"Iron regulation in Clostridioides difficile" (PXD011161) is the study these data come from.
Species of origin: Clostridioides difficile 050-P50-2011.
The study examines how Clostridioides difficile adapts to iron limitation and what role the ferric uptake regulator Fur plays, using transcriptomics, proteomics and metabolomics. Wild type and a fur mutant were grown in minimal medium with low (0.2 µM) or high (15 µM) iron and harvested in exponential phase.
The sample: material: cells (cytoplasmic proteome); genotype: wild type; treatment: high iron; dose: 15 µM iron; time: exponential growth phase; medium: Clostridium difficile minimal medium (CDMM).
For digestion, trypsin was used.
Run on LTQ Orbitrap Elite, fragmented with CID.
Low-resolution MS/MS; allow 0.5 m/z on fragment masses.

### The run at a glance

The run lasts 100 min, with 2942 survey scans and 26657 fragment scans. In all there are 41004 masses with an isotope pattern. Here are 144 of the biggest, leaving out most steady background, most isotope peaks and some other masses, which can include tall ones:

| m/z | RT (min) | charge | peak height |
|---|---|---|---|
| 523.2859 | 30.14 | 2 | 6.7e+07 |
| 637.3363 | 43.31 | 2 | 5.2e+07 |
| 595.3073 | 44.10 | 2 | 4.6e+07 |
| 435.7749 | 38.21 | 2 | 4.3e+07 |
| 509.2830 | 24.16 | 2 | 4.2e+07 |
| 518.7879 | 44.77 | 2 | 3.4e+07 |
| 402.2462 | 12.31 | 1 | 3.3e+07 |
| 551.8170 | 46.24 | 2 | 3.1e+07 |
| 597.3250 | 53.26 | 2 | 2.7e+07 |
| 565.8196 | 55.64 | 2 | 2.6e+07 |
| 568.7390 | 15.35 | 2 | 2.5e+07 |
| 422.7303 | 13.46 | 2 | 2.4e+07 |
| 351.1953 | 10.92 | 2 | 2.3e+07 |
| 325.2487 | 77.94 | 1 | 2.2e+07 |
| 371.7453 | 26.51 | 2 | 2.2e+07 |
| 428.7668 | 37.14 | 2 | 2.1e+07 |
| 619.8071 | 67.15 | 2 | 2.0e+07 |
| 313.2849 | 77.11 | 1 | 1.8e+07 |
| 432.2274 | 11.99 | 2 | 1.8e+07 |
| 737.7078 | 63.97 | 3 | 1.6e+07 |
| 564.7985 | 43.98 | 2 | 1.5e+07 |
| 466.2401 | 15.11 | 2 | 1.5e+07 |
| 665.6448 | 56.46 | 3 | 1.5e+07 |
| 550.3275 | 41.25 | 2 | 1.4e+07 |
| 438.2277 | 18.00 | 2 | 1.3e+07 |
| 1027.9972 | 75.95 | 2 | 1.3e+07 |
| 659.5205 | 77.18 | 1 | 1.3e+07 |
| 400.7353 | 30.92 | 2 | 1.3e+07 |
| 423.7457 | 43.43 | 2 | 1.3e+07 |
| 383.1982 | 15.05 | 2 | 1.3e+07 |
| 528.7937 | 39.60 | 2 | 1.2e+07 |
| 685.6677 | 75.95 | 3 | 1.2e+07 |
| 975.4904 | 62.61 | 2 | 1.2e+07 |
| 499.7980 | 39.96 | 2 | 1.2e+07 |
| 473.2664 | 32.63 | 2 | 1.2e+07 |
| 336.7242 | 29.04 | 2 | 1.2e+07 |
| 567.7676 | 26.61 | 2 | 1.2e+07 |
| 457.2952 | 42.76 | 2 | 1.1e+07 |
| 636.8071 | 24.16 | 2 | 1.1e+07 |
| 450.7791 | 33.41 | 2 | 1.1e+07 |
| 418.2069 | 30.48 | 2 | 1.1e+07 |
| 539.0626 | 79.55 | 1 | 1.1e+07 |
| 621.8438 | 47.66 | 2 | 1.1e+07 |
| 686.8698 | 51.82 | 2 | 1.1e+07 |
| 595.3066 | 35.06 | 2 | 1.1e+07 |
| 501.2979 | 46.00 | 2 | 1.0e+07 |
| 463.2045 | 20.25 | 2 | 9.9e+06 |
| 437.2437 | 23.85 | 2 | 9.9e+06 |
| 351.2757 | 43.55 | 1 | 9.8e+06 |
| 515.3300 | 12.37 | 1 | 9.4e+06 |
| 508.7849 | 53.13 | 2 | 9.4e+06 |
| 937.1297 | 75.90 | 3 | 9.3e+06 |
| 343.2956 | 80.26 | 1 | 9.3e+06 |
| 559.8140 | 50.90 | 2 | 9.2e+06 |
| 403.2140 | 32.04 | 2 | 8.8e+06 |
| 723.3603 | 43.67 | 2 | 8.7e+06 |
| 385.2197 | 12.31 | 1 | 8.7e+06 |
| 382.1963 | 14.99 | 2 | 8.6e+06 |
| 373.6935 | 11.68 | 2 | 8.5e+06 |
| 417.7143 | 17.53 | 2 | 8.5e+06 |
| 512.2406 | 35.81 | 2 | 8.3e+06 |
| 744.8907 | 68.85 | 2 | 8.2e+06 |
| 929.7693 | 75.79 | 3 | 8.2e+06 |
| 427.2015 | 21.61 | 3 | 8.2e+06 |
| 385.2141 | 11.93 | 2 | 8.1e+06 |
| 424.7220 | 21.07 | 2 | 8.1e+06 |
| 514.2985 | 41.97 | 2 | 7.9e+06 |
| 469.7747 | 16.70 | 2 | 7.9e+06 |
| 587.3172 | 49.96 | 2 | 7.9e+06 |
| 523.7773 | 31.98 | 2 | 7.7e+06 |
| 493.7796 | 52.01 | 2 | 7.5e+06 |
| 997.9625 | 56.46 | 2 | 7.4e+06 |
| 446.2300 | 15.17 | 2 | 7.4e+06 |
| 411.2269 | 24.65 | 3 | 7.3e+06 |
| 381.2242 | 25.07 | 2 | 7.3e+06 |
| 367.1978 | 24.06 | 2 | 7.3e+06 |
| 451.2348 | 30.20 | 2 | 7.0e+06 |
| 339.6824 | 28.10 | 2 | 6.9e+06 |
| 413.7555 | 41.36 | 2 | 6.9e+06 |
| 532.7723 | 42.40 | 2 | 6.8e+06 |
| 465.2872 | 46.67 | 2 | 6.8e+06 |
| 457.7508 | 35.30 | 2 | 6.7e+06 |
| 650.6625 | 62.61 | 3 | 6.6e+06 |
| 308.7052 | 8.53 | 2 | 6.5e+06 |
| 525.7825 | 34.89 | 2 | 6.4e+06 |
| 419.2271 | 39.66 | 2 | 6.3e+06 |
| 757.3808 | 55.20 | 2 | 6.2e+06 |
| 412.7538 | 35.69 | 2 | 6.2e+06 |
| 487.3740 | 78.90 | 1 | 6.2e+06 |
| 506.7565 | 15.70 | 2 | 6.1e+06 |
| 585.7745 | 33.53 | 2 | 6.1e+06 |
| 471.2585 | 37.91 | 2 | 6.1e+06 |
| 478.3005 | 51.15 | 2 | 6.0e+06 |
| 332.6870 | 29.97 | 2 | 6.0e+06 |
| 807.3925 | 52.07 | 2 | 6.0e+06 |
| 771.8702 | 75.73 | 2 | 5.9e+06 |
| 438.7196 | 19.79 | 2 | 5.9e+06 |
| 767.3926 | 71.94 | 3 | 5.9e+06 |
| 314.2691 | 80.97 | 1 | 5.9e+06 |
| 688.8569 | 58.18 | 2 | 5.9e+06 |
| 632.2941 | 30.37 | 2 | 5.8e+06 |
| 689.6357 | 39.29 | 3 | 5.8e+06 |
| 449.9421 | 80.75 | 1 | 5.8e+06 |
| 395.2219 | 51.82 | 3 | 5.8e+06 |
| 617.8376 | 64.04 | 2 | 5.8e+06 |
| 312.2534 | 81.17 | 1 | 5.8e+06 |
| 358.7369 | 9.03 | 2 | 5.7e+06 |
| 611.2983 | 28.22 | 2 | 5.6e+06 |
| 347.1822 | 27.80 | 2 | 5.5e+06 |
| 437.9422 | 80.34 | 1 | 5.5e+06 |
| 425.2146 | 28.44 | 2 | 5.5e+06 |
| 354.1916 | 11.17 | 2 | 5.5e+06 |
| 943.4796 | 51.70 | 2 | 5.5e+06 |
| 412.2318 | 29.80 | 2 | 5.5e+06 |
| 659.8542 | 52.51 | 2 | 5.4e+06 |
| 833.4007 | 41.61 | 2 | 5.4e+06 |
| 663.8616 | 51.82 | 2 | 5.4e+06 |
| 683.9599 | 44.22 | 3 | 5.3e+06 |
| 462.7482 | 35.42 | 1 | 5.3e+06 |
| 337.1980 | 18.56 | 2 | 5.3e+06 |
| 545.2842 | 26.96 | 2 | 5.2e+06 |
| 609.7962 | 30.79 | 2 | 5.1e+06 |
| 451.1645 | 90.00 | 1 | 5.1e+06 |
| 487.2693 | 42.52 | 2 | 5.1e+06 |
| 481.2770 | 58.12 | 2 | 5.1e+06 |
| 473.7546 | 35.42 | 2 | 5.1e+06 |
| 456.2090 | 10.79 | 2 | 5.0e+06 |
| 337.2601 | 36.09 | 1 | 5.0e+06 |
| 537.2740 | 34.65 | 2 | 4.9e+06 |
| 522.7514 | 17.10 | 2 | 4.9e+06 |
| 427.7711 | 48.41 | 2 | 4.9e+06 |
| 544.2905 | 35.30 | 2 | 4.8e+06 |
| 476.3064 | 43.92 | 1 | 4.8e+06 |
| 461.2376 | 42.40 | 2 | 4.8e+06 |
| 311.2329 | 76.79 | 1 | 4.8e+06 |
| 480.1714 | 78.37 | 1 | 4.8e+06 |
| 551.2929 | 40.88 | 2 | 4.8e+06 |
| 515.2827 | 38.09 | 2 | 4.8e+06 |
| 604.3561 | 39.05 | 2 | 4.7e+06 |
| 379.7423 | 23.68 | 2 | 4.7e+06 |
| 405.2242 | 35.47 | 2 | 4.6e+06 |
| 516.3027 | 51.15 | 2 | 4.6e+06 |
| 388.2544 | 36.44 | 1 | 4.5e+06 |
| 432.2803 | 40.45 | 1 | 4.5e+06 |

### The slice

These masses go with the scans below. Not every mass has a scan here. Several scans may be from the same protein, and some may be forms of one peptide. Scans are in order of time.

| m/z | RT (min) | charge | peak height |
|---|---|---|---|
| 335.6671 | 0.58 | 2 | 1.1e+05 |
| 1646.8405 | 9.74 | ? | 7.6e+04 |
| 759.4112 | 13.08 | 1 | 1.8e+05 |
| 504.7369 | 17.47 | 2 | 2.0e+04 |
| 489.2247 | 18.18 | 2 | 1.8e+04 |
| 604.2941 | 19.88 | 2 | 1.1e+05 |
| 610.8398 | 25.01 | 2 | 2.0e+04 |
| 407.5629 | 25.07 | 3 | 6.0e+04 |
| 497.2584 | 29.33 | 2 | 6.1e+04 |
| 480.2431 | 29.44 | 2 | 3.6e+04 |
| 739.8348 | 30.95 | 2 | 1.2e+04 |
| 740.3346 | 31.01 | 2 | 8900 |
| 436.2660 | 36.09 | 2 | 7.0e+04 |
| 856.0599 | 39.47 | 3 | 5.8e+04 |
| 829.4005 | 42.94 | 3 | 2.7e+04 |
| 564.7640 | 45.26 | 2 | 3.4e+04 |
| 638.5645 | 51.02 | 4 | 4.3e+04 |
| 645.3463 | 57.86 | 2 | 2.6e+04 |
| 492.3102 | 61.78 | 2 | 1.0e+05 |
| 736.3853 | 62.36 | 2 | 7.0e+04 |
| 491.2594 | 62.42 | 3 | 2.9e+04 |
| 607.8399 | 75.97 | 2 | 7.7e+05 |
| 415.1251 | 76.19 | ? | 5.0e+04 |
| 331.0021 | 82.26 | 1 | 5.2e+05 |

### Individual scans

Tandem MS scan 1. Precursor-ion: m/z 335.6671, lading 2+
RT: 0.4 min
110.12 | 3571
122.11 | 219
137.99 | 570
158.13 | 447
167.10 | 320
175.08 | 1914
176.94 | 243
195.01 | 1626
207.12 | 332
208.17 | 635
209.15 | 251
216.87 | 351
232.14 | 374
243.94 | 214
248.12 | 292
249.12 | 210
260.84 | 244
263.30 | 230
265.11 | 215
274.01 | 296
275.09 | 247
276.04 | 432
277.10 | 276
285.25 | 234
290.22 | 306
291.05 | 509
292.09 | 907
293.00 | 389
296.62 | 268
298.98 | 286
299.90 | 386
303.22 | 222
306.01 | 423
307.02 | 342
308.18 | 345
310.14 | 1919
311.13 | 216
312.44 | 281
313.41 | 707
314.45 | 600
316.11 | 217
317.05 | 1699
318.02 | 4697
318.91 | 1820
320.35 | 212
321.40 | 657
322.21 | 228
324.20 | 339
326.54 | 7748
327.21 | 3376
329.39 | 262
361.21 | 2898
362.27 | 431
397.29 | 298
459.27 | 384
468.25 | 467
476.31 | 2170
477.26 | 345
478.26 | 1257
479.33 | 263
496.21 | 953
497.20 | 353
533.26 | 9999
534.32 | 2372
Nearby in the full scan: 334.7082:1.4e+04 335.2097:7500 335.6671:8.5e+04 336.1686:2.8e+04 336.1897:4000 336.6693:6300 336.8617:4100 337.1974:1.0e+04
Top candidate: unassigned

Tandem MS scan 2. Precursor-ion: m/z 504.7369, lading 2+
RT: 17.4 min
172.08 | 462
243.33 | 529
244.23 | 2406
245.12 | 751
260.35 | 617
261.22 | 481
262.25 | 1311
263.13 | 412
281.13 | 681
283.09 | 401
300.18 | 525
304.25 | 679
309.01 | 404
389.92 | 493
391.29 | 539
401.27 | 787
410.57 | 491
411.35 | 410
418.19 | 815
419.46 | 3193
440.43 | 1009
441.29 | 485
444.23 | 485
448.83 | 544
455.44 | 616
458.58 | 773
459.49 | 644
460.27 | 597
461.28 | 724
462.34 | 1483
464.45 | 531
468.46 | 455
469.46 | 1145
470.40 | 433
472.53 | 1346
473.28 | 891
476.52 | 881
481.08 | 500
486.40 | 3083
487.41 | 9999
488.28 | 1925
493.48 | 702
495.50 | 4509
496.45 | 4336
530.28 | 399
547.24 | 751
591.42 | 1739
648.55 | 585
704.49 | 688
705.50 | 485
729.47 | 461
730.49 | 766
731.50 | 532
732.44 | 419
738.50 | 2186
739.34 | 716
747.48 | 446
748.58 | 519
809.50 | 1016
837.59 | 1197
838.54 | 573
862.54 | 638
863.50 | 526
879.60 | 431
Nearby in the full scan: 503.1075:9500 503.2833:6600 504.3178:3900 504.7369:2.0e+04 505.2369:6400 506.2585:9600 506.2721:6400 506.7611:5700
Top candidate: GNVM[Oxidation]ETVDK
Estimated confidence: confident
Fragment matches:
mz,ion
262.25,y2+
462.34,y4+
591.42,y5+
738.50,y6+
837.59,y7+
419.46,y7++
476.52,y8++
172.08,b2+
418.19,b4+
547.24,b5+
648.55,b6+
747.48,b7+
862.54,b8+
244.23,y2-H2O+
401.27,b4-NH3+
530.28,b5-NH3+
729.47,b7-H2O+
730.49,b7-NH3+
243.33,a3+
495.50,precursor-H2O++
739.34,y6+ isotope
838.54,y7+ isotope

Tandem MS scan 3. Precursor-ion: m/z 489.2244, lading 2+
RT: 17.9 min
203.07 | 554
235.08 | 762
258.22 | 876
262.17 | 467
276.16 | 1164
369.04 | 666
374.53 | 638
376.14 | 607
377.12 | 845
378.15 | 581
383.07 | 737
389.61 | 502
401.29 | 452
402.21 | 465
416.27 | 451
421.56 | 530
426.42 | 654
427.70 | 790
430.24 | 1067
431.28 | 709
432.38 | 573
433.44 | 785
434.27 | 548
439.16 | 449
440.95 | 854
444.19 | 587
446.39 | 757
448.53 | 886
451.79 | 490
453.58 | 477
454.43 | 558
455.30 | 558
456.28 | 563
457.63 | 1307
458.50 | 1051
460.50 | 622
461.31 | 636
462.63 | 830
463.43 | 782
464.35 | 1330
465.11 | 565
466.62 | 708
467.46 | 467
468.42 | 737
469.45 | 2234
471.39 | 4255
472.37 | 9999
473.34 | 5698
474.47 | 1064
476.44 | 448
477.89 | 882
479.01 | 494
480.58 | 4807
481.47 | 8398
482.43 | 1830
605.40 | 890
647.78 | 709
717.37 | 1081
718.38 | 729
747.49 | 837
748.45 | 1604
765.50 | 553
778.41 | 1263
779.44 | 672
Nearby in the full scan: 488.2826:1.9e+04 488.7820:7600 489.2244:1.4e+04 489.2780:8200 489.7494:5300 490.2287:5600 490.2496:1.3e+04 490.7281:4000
Top candidate: not identified

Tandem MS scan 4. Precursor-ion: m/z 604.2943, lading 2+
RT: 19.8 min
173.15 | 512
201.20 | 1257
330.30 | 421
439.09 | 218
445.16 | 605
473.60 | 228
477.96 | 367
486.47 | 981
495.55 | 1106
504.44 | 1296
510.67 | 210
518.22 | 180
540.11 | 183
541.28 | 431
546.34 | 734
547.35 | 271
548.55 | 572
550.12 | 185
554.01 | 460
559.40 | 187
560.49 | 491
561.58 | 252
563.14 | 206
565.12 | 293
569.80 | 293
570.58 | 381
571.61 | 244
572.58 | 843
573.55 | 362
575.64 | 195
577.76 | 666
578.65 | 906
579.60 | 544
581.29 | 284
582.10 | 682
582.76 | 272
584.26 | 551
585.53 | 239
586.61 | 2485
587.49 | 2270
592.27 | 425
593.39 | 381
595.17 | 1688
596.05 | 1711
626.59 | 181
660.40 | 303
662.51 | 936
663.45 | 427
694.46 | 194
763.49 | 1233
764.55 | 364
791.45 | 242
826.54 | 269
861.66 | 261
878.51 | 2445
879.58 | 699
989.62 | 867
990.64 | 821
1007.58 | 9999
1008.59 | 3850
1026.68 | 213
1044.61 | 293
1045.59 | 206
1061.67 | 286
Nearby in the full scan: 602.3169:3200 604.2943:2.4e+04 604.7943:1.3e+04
Top candidate: TVEDTNSNSIK
Estimated confidence: confident
Fragment matches:
mz,ion
662.51,y6+
763.49,y7+
878.51,y8+
1007.58,y9+
504.44,y9++
554.01,y10++
201.20,b2+
445.16,b4+
546.34,b5+
660.40,b6+
1061.67,b10+
989.62,y9-H2O+
495.55,y9-H2O++
1044.61,b10-NH3+
173.15,a2+
595.17,precursor-H2O++
547.35,b5+ isotope
663.45,y6+ isotope
764.55,y7+ isotope
879.58,y8+ isotope
1008.59,y9+ isotope
1045.59,b10-NH3+ isotope

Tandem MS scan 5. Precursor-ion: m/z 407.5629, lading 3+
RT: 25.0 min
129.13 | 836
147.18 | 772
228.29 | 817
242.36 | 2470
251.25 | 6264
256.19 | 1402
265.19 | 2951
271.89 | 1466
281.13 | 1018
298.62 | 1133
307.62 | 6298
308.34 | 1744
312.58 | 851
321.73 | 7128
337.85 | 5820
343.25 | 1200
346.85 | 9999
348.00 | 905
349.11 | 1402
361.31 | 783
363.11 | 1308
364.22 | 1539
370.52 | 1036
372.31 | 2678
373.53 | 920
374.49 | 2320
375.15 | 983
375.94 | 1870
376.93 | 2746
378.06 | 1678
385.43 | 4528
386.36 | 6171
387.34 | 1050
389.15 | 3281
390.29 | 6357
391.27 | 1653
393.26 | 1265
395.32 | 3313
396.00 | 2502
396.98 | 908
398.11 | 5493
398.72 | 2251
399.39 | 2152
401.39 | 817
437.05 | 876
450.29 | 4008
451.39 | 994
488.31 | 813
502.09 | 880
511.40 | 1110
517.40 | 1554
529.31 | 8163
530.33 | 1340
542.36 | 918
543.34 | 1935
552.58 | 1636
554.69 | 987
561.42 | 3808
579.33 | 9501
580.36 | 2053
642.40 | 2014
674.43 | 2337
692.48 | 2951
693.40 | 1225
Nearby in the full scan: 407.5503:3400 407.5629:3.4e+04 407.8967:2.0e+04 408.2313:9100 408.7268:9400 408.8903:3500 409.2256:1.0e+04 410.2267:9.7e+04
Top candidate: VKDSVLETTTK
Estimated confidence: confident
Fragment matches:
mz,ion
147.18,y1+
349.11,y3+
450.29,y4+
579.33,y5+
692.48,y6+
346.85,y6++
561.42,y10++
228.29,b2+
343.25,b3+
529.31,b5+
265.19,b5++
642.40,b6+
321.73,b6++
386.36,b7++
437.05,b8++
129.13,y1-H2O+
451.39,y4+ isotope
530.33,b5+ isotope
580.36,y5+ isotope
693.40,y6+ isotope

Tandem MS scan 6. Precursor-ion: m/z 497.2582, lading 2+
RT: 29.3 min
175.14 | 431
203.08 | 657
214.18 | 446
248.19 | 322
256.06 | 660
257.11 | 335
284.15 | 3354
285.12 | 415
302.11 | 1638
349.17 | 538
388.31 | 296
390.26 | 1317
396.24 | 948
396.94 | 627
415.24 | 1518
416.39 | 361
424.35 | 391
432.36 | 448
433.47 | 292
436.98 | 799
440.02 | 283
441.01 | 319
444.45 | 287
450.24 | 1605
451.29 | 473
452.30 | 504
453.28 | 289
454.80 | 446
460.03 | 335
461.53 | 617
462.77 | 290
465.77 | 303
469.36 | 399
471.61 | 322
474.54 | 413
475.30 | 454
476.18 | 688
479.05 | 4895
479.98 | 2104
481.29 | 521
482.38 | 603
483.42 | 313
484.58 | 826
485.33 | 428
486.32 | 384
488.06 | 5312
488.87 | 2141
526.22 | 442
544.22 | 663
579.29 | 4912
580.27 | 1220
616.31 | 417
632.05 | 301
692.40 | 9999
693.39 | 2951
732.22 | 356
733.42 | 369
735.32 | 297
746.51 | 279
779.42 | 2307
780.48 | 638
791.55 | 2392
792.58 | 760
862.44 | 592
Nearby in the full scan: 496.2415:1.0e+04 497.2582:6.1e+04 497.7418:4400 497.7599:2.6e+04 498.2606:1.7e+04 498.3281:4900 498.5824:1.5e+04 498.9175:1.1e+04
Compared with scan 5, this peptide measures about 227.17 Da lighter. Recurring here: that scan's y3+, y4+, y5+ and y6+. Shifted by that mass: scan 5's b5+ to 302.11 (b3+ here), b6+ to 415.24 (b4+ here).
Top candidate: DSVLETTTK
Estimated confidence: confident
Fragment matches:
mz,ion
248.19,y2+
349.17,y3+
450.24,y4+
579.29,y5+
692.40,y6+
791.55,y7+
396.24,y7++
203.08,b2+
302.11,b3+
415.24,b4+
544.22,b5+
746.51,b7+
284.15,b3-H2O+
526.22,b5-H2O+
175.14,a2+
488.06,precursor-H2O++
416.39,b4+ isotope
451.29,y4+ isotope
580.27,y5+ isotope
693.39,y6+ isotope
792.58,y7+ isotope

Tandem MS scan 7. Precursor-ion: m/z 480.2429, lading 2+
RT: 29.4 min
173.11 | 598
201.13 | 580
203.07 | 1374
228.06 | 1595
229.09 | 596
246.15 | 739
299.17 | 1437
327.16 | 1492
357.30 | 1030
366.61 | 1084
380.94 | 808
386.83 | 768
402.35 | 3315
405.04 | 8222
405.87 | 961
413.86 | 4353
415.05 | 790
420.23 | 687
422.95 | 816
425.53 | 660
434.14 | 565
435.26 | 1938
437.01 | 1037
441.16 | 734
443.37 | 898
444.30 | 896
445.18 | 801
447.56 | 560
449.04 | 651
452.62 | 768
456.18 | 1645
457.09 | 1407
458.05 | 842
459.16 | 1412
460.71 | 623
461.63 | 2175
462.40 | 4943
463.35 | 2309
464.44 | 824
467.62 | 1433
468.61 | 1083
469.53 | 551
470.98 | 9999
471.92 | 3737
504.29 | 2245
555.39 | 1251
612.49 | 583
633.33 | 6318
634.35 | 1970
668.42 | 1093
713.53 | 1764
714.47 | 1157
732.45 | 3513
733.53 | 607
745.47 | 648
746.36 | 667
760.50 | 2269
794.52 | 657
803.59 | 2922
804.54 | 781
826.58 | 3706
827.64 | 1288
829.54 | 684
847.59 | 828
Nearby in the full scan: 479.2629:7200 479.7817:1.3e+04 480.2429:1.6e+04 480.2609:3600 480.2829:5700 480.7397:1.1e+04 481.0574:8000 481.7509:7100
Top candidate: GVAVEVDDR
Estimated confidence: confident
Fragment matches:
mz,ion
405.04,y3+
504.29,y4+
633.33,y5+
732.45,y6+
803.59,y7+
402.35,y7++
228.06,b3+
327.16,b4+
456.18,b5+
555.39,b6+
470.98,precursor-H2O++
405.87,y3+ isotope
634.35,y5+ isotope
733.53,y6+ isotope
804.54,y7+ isotope

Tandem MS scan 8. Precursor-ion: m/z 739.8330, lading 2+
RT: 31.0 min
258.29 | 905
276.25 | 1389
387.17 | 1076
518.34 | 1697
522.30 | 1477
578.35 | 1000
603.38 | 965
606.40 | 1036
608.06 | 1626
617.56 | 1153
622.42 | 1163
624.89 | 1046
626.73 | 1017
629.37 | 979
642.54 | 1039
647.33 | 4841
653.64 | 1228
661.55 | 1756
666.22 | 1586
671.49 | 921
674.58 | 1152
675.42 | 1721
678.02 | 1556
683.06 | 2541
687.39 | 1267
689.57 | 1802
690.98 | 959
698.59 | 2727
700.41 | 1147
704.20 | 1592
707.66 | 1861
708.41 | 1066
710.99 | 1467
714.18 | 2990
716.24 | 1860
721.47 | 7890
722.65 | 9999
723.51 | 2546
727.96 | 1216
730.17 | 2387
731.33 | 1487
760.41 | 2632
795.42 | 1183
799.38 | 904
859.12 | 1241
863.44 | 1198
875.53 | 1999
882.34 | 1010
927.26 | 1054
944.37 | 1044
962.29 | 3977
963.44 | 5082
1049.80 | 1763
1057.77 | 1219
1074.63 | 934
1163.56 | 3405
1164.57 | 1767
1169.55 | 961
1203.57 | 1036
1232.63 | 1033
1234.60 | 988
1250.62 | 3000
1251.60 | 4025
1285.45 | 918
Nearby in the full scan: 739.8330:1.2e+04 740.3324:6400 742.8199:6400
Top candidate: NNSNSSDIELEEK
Estimated confidence: confident
Fragment matches:
mz,ion
276.25,y2+
518.34,y4+
647.33,y5+
760.41,y6+
875.53,y7+
1163.56,y10+
1250.62,y11+
683.06,y12++
1074.63,b10+
1203.57,b11+
387.17,y3-H2O+
629.37,y5-H2O+
1232.63,y11-H2O+
944.37,b9-NH3+
1164.57,y10+ isotope

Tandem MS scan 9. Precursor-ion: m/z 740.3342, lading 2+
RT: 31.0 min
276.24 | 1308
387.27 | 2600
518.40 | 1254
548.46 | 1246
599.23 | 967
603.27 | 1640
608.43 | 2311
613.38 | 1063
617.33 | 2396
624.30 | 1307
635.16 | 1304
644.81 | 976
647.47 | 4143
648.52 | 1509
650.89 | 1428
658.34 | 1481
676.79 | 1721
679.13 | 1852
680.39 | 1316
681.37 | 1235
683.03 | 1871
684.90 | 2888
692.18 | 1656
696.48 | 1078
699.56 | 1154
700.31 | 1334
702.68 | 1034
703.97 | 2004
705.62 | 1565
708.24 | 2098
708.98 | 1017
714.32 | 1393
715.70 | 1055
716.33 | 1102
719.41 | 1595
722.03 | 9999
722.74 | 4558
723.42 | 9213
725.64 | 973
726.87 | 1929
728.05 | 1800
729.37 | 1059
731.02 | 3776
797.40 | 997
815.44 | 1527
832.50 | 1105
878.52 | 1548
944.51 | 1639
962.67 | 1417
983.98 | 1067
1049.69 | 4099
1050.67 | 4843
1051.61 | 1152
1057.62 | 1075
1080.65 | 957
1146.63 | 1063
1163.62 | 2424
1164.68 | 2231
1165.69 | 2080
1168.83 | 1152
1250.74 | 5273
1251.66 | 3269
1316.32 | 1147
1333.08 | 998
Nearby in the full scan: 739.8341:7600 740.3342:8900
Top candidate: NNSNSSDIELEEK via the M+1 peak
Estimated confidence: confident
Fragment matches:
mz,ion
276.24,y2+
518.40,y4+
647.47,y5+
962.67,y8+
1049.69,y9+
1163.62,y10+
1250.74,y11+
683.03,y12++
719.41,b7+
832.50,b8+
387.27,y3-H2O+
1146.63,y10-NH3+
815.44,b8-NH3+
1057.62,b10-NH3+
944.51,b9-NH3+ or y8-H2O+
731.02,precursor-H2O++
648.52,y5+ isotope
1164.68,y10+ isotope
1251.66,y11+ isotope

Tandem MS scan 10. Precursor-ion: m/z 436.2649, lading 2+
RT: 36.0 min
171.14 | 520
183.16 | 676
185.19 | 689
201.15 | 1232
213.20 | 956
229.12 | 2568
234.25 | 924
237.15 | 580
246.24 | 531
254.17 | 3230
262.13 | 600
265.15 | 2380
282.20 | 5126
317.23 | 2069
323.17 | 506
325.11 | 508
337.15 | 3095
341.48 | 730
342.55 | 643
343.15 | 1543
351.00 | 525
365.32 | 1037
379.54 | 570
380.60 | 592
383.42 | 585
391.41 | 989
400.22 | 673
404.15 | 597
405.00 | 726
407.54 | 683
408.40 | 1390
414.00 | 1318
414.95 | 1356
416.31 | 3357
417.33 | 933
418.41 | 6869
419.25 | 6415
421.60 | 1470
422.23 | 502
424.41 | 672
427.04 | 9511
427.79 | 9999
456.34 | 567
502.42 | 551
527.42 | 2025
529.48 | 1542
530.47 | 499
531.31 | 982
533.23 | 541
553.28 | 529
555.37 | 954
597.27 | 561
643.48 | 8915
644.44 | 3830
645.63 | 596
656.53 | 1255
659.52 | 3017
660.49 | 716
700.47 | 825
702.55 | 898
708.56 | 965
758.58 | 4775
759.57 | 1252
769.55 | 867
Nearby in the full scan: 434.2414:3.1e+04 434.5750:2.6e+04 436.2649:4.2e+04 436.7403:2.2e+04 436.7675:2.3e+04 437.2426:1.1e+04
Top candidate: IDNIVAVK
Estimated confidence: confident
Fragment matches:
mz,ion
246.24,y2+
317.23,y3+
416.31,y4+
529.48,y5+
265.15,y5++
643.48,y6+
758.58,y7+
229.12,b2+
343.15,b3+
456.34,b4+
555.37,b5+
325.11,b3-H2O+
201.15,a2+
427.04,precursor-H2O++
417.33,y4+ isotope
530.47,y5+ isotope
644.44,y6+ isotope
759.57,y7+ isotope

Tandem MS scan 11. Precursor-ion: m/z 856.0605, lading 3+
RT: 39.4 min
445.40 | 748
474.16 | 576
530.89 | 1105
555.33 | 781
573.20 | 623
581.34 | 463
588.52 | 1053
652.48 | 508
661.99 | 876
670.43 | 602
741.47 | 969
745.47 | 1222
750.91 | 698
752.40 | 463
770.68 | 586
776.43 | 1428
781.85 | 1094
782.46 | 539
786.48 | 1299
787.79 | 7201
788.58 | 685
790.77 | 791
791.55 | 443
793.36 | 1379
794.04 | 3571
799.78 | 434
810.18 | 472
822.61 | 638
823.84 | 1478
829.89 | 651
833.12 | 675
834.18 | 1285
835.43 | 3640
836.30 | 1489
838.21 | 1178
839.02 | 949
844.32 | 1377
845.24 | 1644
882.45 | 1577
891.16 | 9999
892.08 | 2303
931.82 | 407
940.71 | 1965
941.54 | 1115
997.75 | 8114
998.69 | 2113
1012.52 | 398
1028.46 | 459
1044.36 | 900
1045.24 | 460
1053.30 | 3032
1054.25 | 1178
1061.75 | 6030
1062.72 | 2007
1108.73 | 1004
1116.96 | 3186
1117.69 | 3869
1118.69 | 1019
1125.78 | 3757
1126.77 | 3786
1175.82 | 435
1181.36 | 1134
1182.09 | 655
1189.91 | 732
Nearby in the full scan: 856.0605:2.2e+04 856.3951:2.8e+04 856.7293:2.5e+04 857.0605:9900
Top candidate: TSQQQNVNSEQFDLGNEEENKK
Estimated confidence: confident
Fragment matches:
mz,ion
776.43,y6+
530.89,y9++
1175.82,y10+
661.99,y11++
790.77,y13++
834.18,y14++
891.16,y15++
940.71,y16++
997.75,y17++
1061.75,y18++
1125.78,y19++
1189.91,y20++
445.40,b4+
573.20,b5+
786.48,b7+
555.33,b5-H2O+
670.43,b6-NH3+
588.52,y10++ or y15-H2O+++

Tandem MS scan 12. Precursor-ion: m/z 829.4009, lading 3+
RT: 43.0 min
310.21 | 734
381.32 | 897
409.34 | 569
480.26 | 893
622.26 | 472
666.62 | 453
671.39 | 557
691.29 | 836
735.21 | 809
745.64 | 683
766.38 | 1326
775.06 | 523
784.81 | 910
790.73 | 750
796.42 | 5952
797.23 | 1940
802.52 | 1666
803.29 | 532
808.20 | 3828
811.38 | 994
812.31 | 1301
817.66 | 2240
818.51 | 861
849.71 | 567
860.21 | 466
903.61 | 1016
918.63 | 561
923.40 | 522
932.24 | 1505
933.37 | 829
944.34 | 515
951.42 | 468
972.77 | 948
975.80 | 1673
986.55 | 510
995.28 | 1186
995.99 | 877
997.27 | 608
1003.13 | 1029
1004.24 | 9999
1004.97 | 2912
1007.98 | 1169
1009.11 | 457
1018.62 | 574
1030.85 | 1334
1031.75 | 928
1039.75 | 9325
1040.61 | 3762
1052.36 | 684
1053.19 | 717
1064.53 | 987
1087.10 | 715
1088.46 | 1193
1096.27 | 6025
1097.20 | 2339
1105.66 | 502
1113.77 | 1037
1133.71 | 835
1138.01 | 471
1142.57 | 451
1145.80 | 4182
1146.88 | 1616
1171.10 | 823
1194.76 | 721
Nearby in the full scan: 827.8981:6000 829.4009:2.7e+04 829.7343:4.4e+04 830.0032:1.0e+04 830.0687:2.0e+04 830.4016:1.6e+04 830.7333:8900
Top candidate: VPVIAGSGSNDTM[Oxidation]HSVNLSQEAEK
Estimated confidence: confident
Fragment matches:
mz,ion
691.29,y6+
918.63,y8+
745.64,y13++
860.21,y15++
903.61,y16++
932.24,y17++
975.80,y18++
1004.24,y19++
1039.75,y20++
1096.27,y21++
1145.80,y22++
796.42,y23+++
409.34,b4+
480.26,b5+
735.21,b15++
784.81,b16++
1087.10,y21-H2O++
381.32,a4+

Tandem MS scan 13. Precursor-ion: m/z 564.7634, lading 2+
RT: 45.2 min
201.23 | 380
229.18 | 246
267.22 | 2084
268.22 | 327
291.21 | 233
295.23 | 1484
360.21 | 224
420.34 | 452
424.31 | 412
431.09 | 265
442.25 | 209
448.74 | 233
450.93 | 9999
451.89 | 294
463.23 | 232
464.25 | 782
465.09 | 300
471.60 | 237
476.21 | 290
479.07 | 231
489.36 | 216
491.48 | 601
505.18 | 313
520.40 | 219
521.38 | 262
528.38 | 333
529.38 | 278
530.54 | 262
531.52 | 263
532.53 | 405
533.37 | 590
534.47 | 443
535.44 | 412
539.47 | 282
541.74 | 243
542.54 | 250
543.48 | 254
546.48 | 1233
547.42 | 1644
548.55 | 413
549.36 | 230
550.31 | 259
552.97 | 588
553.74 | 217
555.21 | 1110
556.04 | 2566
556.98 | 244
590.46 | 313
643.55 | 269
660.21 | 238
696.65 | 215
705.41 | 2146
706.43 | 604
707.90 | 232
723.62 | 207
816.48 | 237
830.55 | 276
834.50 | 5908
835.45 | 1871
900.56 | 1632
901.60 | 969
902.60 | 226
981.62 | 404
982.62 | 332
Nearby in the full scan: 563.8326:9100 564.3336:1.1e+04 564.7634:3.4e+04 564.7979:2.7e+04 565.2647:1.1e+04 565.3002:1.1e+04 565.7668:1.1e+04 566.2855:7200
Top candidate: FFEGDIEGSK
Estimated confidence: confident
Fragment matches:
mz,ion
291.21,y3+
420.34,y4+
533.37,y5+
705.41,y7+
834.50,y8+
981.62,y9+
295.23,b2+
424.31,b3+
816.48,y8-H2O+
463.23,b4-H2O+
267.22,a2+
556.04,precursor-H2O++
706.43,y7+ isotope
835.45,y8+ isotope

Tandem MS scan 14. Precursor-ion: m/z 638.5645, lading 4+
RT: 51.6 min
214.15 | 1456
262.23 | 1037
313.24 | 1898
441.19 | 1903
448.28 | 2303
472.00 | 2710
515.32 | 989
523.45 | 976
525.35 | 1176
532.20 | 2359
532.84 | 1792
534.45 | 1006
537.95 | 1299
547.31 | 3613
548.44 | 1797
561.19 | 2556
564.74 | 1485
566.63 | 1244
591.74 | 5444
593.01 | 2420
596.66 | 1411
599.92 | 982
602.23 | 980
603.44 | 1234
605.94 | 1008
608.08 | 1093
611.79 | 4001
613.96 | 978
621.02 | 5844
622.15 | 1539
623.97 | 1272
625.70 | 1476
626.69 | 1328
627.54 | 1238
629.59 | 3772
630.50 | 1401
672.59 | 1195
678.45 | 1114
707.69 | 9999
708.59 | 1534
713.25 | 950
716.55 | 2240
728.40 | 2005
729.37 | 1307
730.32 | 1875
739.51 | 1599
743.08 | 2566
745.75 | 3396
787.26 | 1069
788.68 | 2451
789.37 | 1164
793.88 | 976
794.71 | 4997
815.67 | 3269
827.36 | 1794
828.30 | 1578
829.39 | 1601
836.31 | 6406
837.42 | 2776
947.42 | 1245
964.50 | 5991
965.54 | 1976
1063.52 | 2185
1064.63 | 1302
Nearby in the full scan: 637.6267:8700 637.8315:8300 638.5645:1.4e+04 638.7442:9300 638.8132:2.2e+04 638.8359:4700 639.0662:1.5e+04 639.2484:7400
Top candidate: no reliable match

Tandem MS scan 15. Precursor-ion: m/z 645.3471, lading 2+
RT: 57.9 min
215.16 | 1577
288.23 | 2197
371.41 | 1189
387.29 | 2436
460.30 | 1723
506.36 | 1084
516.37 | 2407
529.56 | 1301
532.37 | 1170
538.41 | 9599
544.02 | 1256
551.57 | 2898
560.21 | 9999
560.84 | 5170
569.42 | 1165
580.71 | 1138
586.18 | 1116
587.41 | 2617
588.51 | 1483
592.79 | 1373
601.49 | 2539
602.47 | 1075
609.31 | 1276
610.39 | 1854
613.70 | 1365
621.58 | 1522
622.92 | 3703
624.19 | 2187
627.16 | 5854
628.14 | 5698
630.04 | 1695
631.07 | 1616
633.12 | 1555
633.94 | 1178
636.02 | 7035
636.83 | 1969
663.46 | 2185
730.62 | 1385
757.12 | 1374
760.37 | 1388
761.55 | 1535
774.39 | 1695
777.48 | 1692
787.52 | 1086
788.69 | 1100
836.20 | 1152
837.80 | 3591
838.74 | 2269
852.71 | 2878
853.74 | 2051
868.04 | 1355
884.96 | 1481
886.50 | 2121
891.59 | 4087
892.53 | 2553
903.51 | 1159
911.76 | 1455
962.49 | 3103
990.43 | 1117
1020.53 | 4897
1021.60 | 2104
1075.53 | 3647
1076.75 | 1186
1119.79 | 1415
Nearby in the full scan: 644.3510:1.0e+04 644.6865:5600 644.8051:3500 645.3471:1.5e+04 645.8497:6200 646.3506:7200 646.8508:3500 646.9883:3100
Top candidate: GIVENNFEVLR
Estimated confidence: confident
Fragment matches:
mz,ion
288.23,y2+
387.29,y3+
516.37,y4+
663.46,y5+
777.48,y6+
891.59,y7+
1020.53,y8+
560.21,y9++
774.39,b7+
903.51,b8+
609.31,b6-H2O+
610.39,b6-NH3+
886.50,b8-NH3+
636.02,precursor-H2O++
892.53,y7+ isotope
1021.60,y8+ isotope

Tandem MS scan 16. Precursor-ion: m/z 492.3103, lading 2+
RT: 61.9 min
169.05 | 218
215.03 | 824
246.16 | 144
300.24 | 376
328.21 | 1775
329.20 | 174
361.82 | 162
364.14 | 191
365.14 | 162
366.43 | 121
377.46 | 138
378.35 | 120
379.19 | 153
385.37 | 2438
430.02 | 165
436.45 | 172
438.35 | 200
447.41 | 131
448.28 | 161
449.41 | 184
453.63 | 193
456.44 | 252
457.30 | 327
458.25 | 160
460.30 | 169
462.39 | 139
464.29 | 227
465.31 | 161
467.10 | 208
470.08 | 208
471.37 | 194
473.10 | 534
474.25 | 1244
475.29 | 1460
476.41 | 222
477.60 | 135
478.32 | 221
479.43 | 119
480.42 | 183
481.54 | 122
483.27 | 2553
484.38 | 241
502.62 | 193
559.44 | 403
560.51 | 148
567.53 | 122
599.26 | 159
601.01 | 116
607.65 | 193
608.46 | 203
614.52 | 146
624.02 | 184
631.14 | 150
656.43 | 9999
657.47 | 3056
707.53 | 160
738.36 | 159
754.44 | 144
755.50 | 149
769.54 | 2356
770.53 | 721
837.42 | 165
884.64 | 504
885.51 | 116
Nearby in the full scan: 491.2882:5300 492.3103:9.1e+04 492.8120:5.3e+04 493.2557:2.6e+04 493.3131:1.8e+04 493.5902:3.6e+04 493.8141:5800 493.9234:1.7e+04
Top candidate: VDIPSLIVK
Estimated confidence: confident
Fragment matches:
mz,ion
559.44,y5+
656.43,y6+
769.54,y7+
385.37,y7++
884.64,y8+
215.03,b2+
328.21,b3+
300.24,a3+
483.27,precursor-H2O++
560.51,y5+ isotope
657.47,y6+ isotope
770.53,y7+ isotope
885.51,y8+ isotope

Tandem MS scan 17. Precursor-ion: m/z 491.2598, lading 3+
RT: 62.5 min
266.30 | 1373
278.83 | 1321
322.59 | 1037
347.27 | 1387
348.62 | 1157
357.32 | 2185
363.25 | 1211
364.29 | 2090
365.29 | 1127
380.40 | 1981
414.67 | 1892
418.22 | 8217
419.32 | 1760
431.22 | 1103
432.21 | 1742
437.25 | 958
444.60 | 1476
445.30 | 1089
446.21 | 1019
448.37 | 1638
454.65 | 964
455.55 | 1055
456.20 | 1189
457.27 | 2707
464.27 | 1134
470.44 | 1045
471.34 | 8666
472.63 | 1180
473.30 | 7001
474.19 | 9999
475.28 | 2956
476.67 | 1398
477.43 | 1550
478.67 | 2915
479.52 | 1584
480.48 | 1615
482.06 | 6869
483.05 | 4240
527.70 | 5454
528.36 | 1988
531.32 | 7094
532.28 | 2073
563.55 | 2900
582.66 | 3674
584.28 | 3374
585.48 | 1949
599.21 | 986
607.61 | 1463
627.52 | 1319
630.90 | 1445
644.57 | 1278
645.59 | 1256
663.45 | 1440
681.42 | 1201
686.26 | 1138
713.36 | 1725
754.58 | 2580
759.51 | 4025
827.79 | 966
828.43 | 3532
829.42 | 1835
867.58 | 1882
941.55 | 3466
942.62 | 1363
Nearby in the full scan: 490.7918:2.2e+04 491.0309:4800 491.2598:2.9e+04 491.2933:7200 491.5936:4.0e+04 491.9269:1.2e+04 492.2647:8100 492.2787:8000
Top candidate: IQENVEDILAEAK
Estimated confidence: confident
Fragment matches:
mz,ion
347.27,y3+
418.22,y4+
531.32,y5+
266.30,y5++
759.51,y7+
380.40,y7++
584.28,b5+
713.36,b6+
357.32,b6++
828.43,b7+
414.67,b7++
941.55,b8+
471.34,b8++
527.70,b9++
563.55,b10++
663.45,b12++
457.27,a4+
419.32,y4+ isotope
532.28,y5+ isotope
829.42,b7+ isotope
942.62,b8+ isotope

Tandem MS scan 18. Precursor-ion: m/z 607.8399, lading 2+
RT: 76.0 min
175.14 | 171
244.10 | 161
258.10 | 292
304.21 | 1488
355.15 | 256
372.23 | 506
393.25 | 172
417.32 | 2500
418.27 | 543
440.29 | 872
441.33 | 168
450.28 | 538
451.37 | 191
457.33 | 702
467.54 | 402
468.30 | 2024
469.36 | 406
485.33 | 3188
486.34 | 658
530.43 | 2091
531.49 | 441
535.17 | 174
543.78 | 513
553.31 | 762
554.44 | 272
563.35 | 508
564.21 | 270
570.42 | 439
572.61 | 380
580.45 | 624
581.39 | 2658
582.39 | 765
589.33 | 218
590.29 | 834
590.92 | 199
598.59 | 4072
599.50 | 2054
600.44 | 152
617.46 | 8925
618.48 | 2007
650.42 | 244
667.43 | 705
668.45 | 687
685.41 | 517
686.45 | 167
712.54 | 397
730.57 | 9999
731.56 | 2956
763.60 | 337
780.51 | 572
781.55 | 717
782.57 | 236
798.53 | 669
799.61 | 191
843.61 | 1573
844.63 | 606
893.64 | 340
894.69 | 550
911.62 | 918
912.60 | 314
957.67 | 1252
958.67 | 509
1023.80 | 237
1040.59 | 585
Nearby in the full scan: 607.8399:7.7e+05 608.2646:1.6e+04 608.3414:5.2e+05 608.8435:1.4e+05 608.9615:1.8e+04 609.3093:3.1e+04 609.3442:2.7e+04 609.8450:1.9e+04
Top candidate: AGENLLSLLER
Estimated confidence: confident
Fragment matches:
mz,ion
175.14,y1+
304.21,y2+
417.32,y3+
530.43,y4+
617.46,y5+
730.57,y6+
843.61,y7+
957.67,y8+
572.61,y10++
258.10,b3+
372.23,b4+
485.33,b5+
685.41,b7+
798.53,b8+
911.62,b9+
1040.59,b10+
712.54,y6-H2O+
355.15,b4-NH3+
468.30,b5-NH3+
580.45,b6-H2O+
581.39,b6-NH3+
667.43,b7-H2O+
780.51,b8-H2O+
781.55,b8-NH3+
893.64,b9-H2O+
457.33,a5+
570.42,a6+
418.27,y3+ isotope
469.36,b5-NH3+ isotope
486.34,b5+ isotope
531.49,y4+ isotope
582.39,b6-NH3+ isotope
618.48,y5+ isotope
686.45,b7+ isotope
731.56,y6+ isotope
782.57,b8-NH3+ isotope
799.61,b8+ isotope
844.63,y7+ isotope
912.60,b9+ isotope
958.67,y8+ isotope

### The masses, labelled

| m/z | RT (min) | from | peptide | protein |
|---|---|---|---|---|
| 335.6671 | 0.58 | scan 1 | unlabelled | - |
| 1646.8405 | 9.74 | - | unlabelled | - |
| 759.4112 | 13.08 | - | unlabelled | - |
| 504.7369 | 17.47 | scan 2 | GNVM[Oxidation]ETVDK | proS2 |
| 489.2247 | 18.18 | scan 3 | unlabelled | - |
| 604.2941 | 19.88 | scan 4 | TVEDTNSNSIK | Uncharacterized protein (A0A346WRW8) |
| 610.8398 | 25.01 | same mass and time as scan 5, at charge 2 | VKDSVLETTTK | Uncharacterized protein (A0A346WRW8) |
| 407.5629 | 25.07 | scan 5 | VKDSVLETTTK | Uncharacterized protein (A0A346WRW8) |
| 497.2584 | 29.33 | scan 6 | DSVLETTTK | Uncharacterized protein (A0A346WRW8) |
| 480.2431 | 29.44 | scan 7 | GVAVEVDDR | proS2 |
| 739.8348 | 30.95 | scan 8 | NNSNSSDIELEEK | tcdB |
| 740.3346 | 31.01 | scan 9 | NNSNSSDIELEEK via the M+1 peak | tcdB |
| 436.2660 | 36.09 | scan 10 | IDNIVAVK | dapA2 |
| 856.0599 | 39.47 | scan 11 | TSQQQNVNSEQFDLGNEEENKK | N-acetylmuramoyl-L-alanine amidase (A0AAN5VM12) |
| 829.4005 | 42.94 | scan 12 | VPVIAGSGSNDTM[Oxidation]HSVNLSQEAEK | a variant or close relative of dapA2 |
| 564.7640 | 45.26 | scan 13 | FFEGDIEGSK | dapA2 |
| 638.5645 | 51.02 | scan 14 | unlabelled | - |
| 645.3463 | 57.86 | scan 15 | GIVENNFEVLR | N-acetylmuramoyl-L-alanine amidase (A0AAN5VM12) |
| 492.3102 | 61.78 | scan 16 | VDIPSLIVK | rpsD |
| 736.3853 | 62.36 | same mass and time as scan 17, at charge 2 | IQENVEDILAEAK | Uncharacterized protein (A0A346WRW8) |
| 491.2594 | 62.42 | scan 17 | IQENVEDILAEAK | Uncharacterized protein (A0A346WRW8) |
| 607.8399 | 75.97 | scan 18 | AGENLLSLLER | rpsD |
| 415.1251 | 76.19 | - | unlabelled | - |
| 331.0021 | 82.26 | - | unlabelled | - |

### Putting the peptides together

- Scans 2 and 7: 2 peptides of Proline--tRNA ligase 2 (proS2, Q18CD7). These scans cover residues 305-313 and 322-330 of its 481 residues.
- Scans 4, 5, 6 and 17: 4 peptides of Uncharacterized protein (KRM00_002204, A0A346WRW8). These scans cover residues 45-68 and 102-112 of its 131 residues.
- Scans 10, 12 and 13: 3 peptides of 4-hydroxy-tetrahydrodipicolinate synthase (dapA2, A0AAX3GYL0) or of its close relatives.
- Scans 11 and 15: 2 peptides of N-acetylmuramoyl-L-alanine amidase (KRM00_001698, A0AAN5VM12). These scans cover residues 93-114 and 241-251 of its 301 residues.
- Scans 16 and 18: 2 peptides of Small ribosomal subunit protein uS4 (rpsD, Q18CI6). These scans cover residues 88-98 and 132-140 of its 207 residues.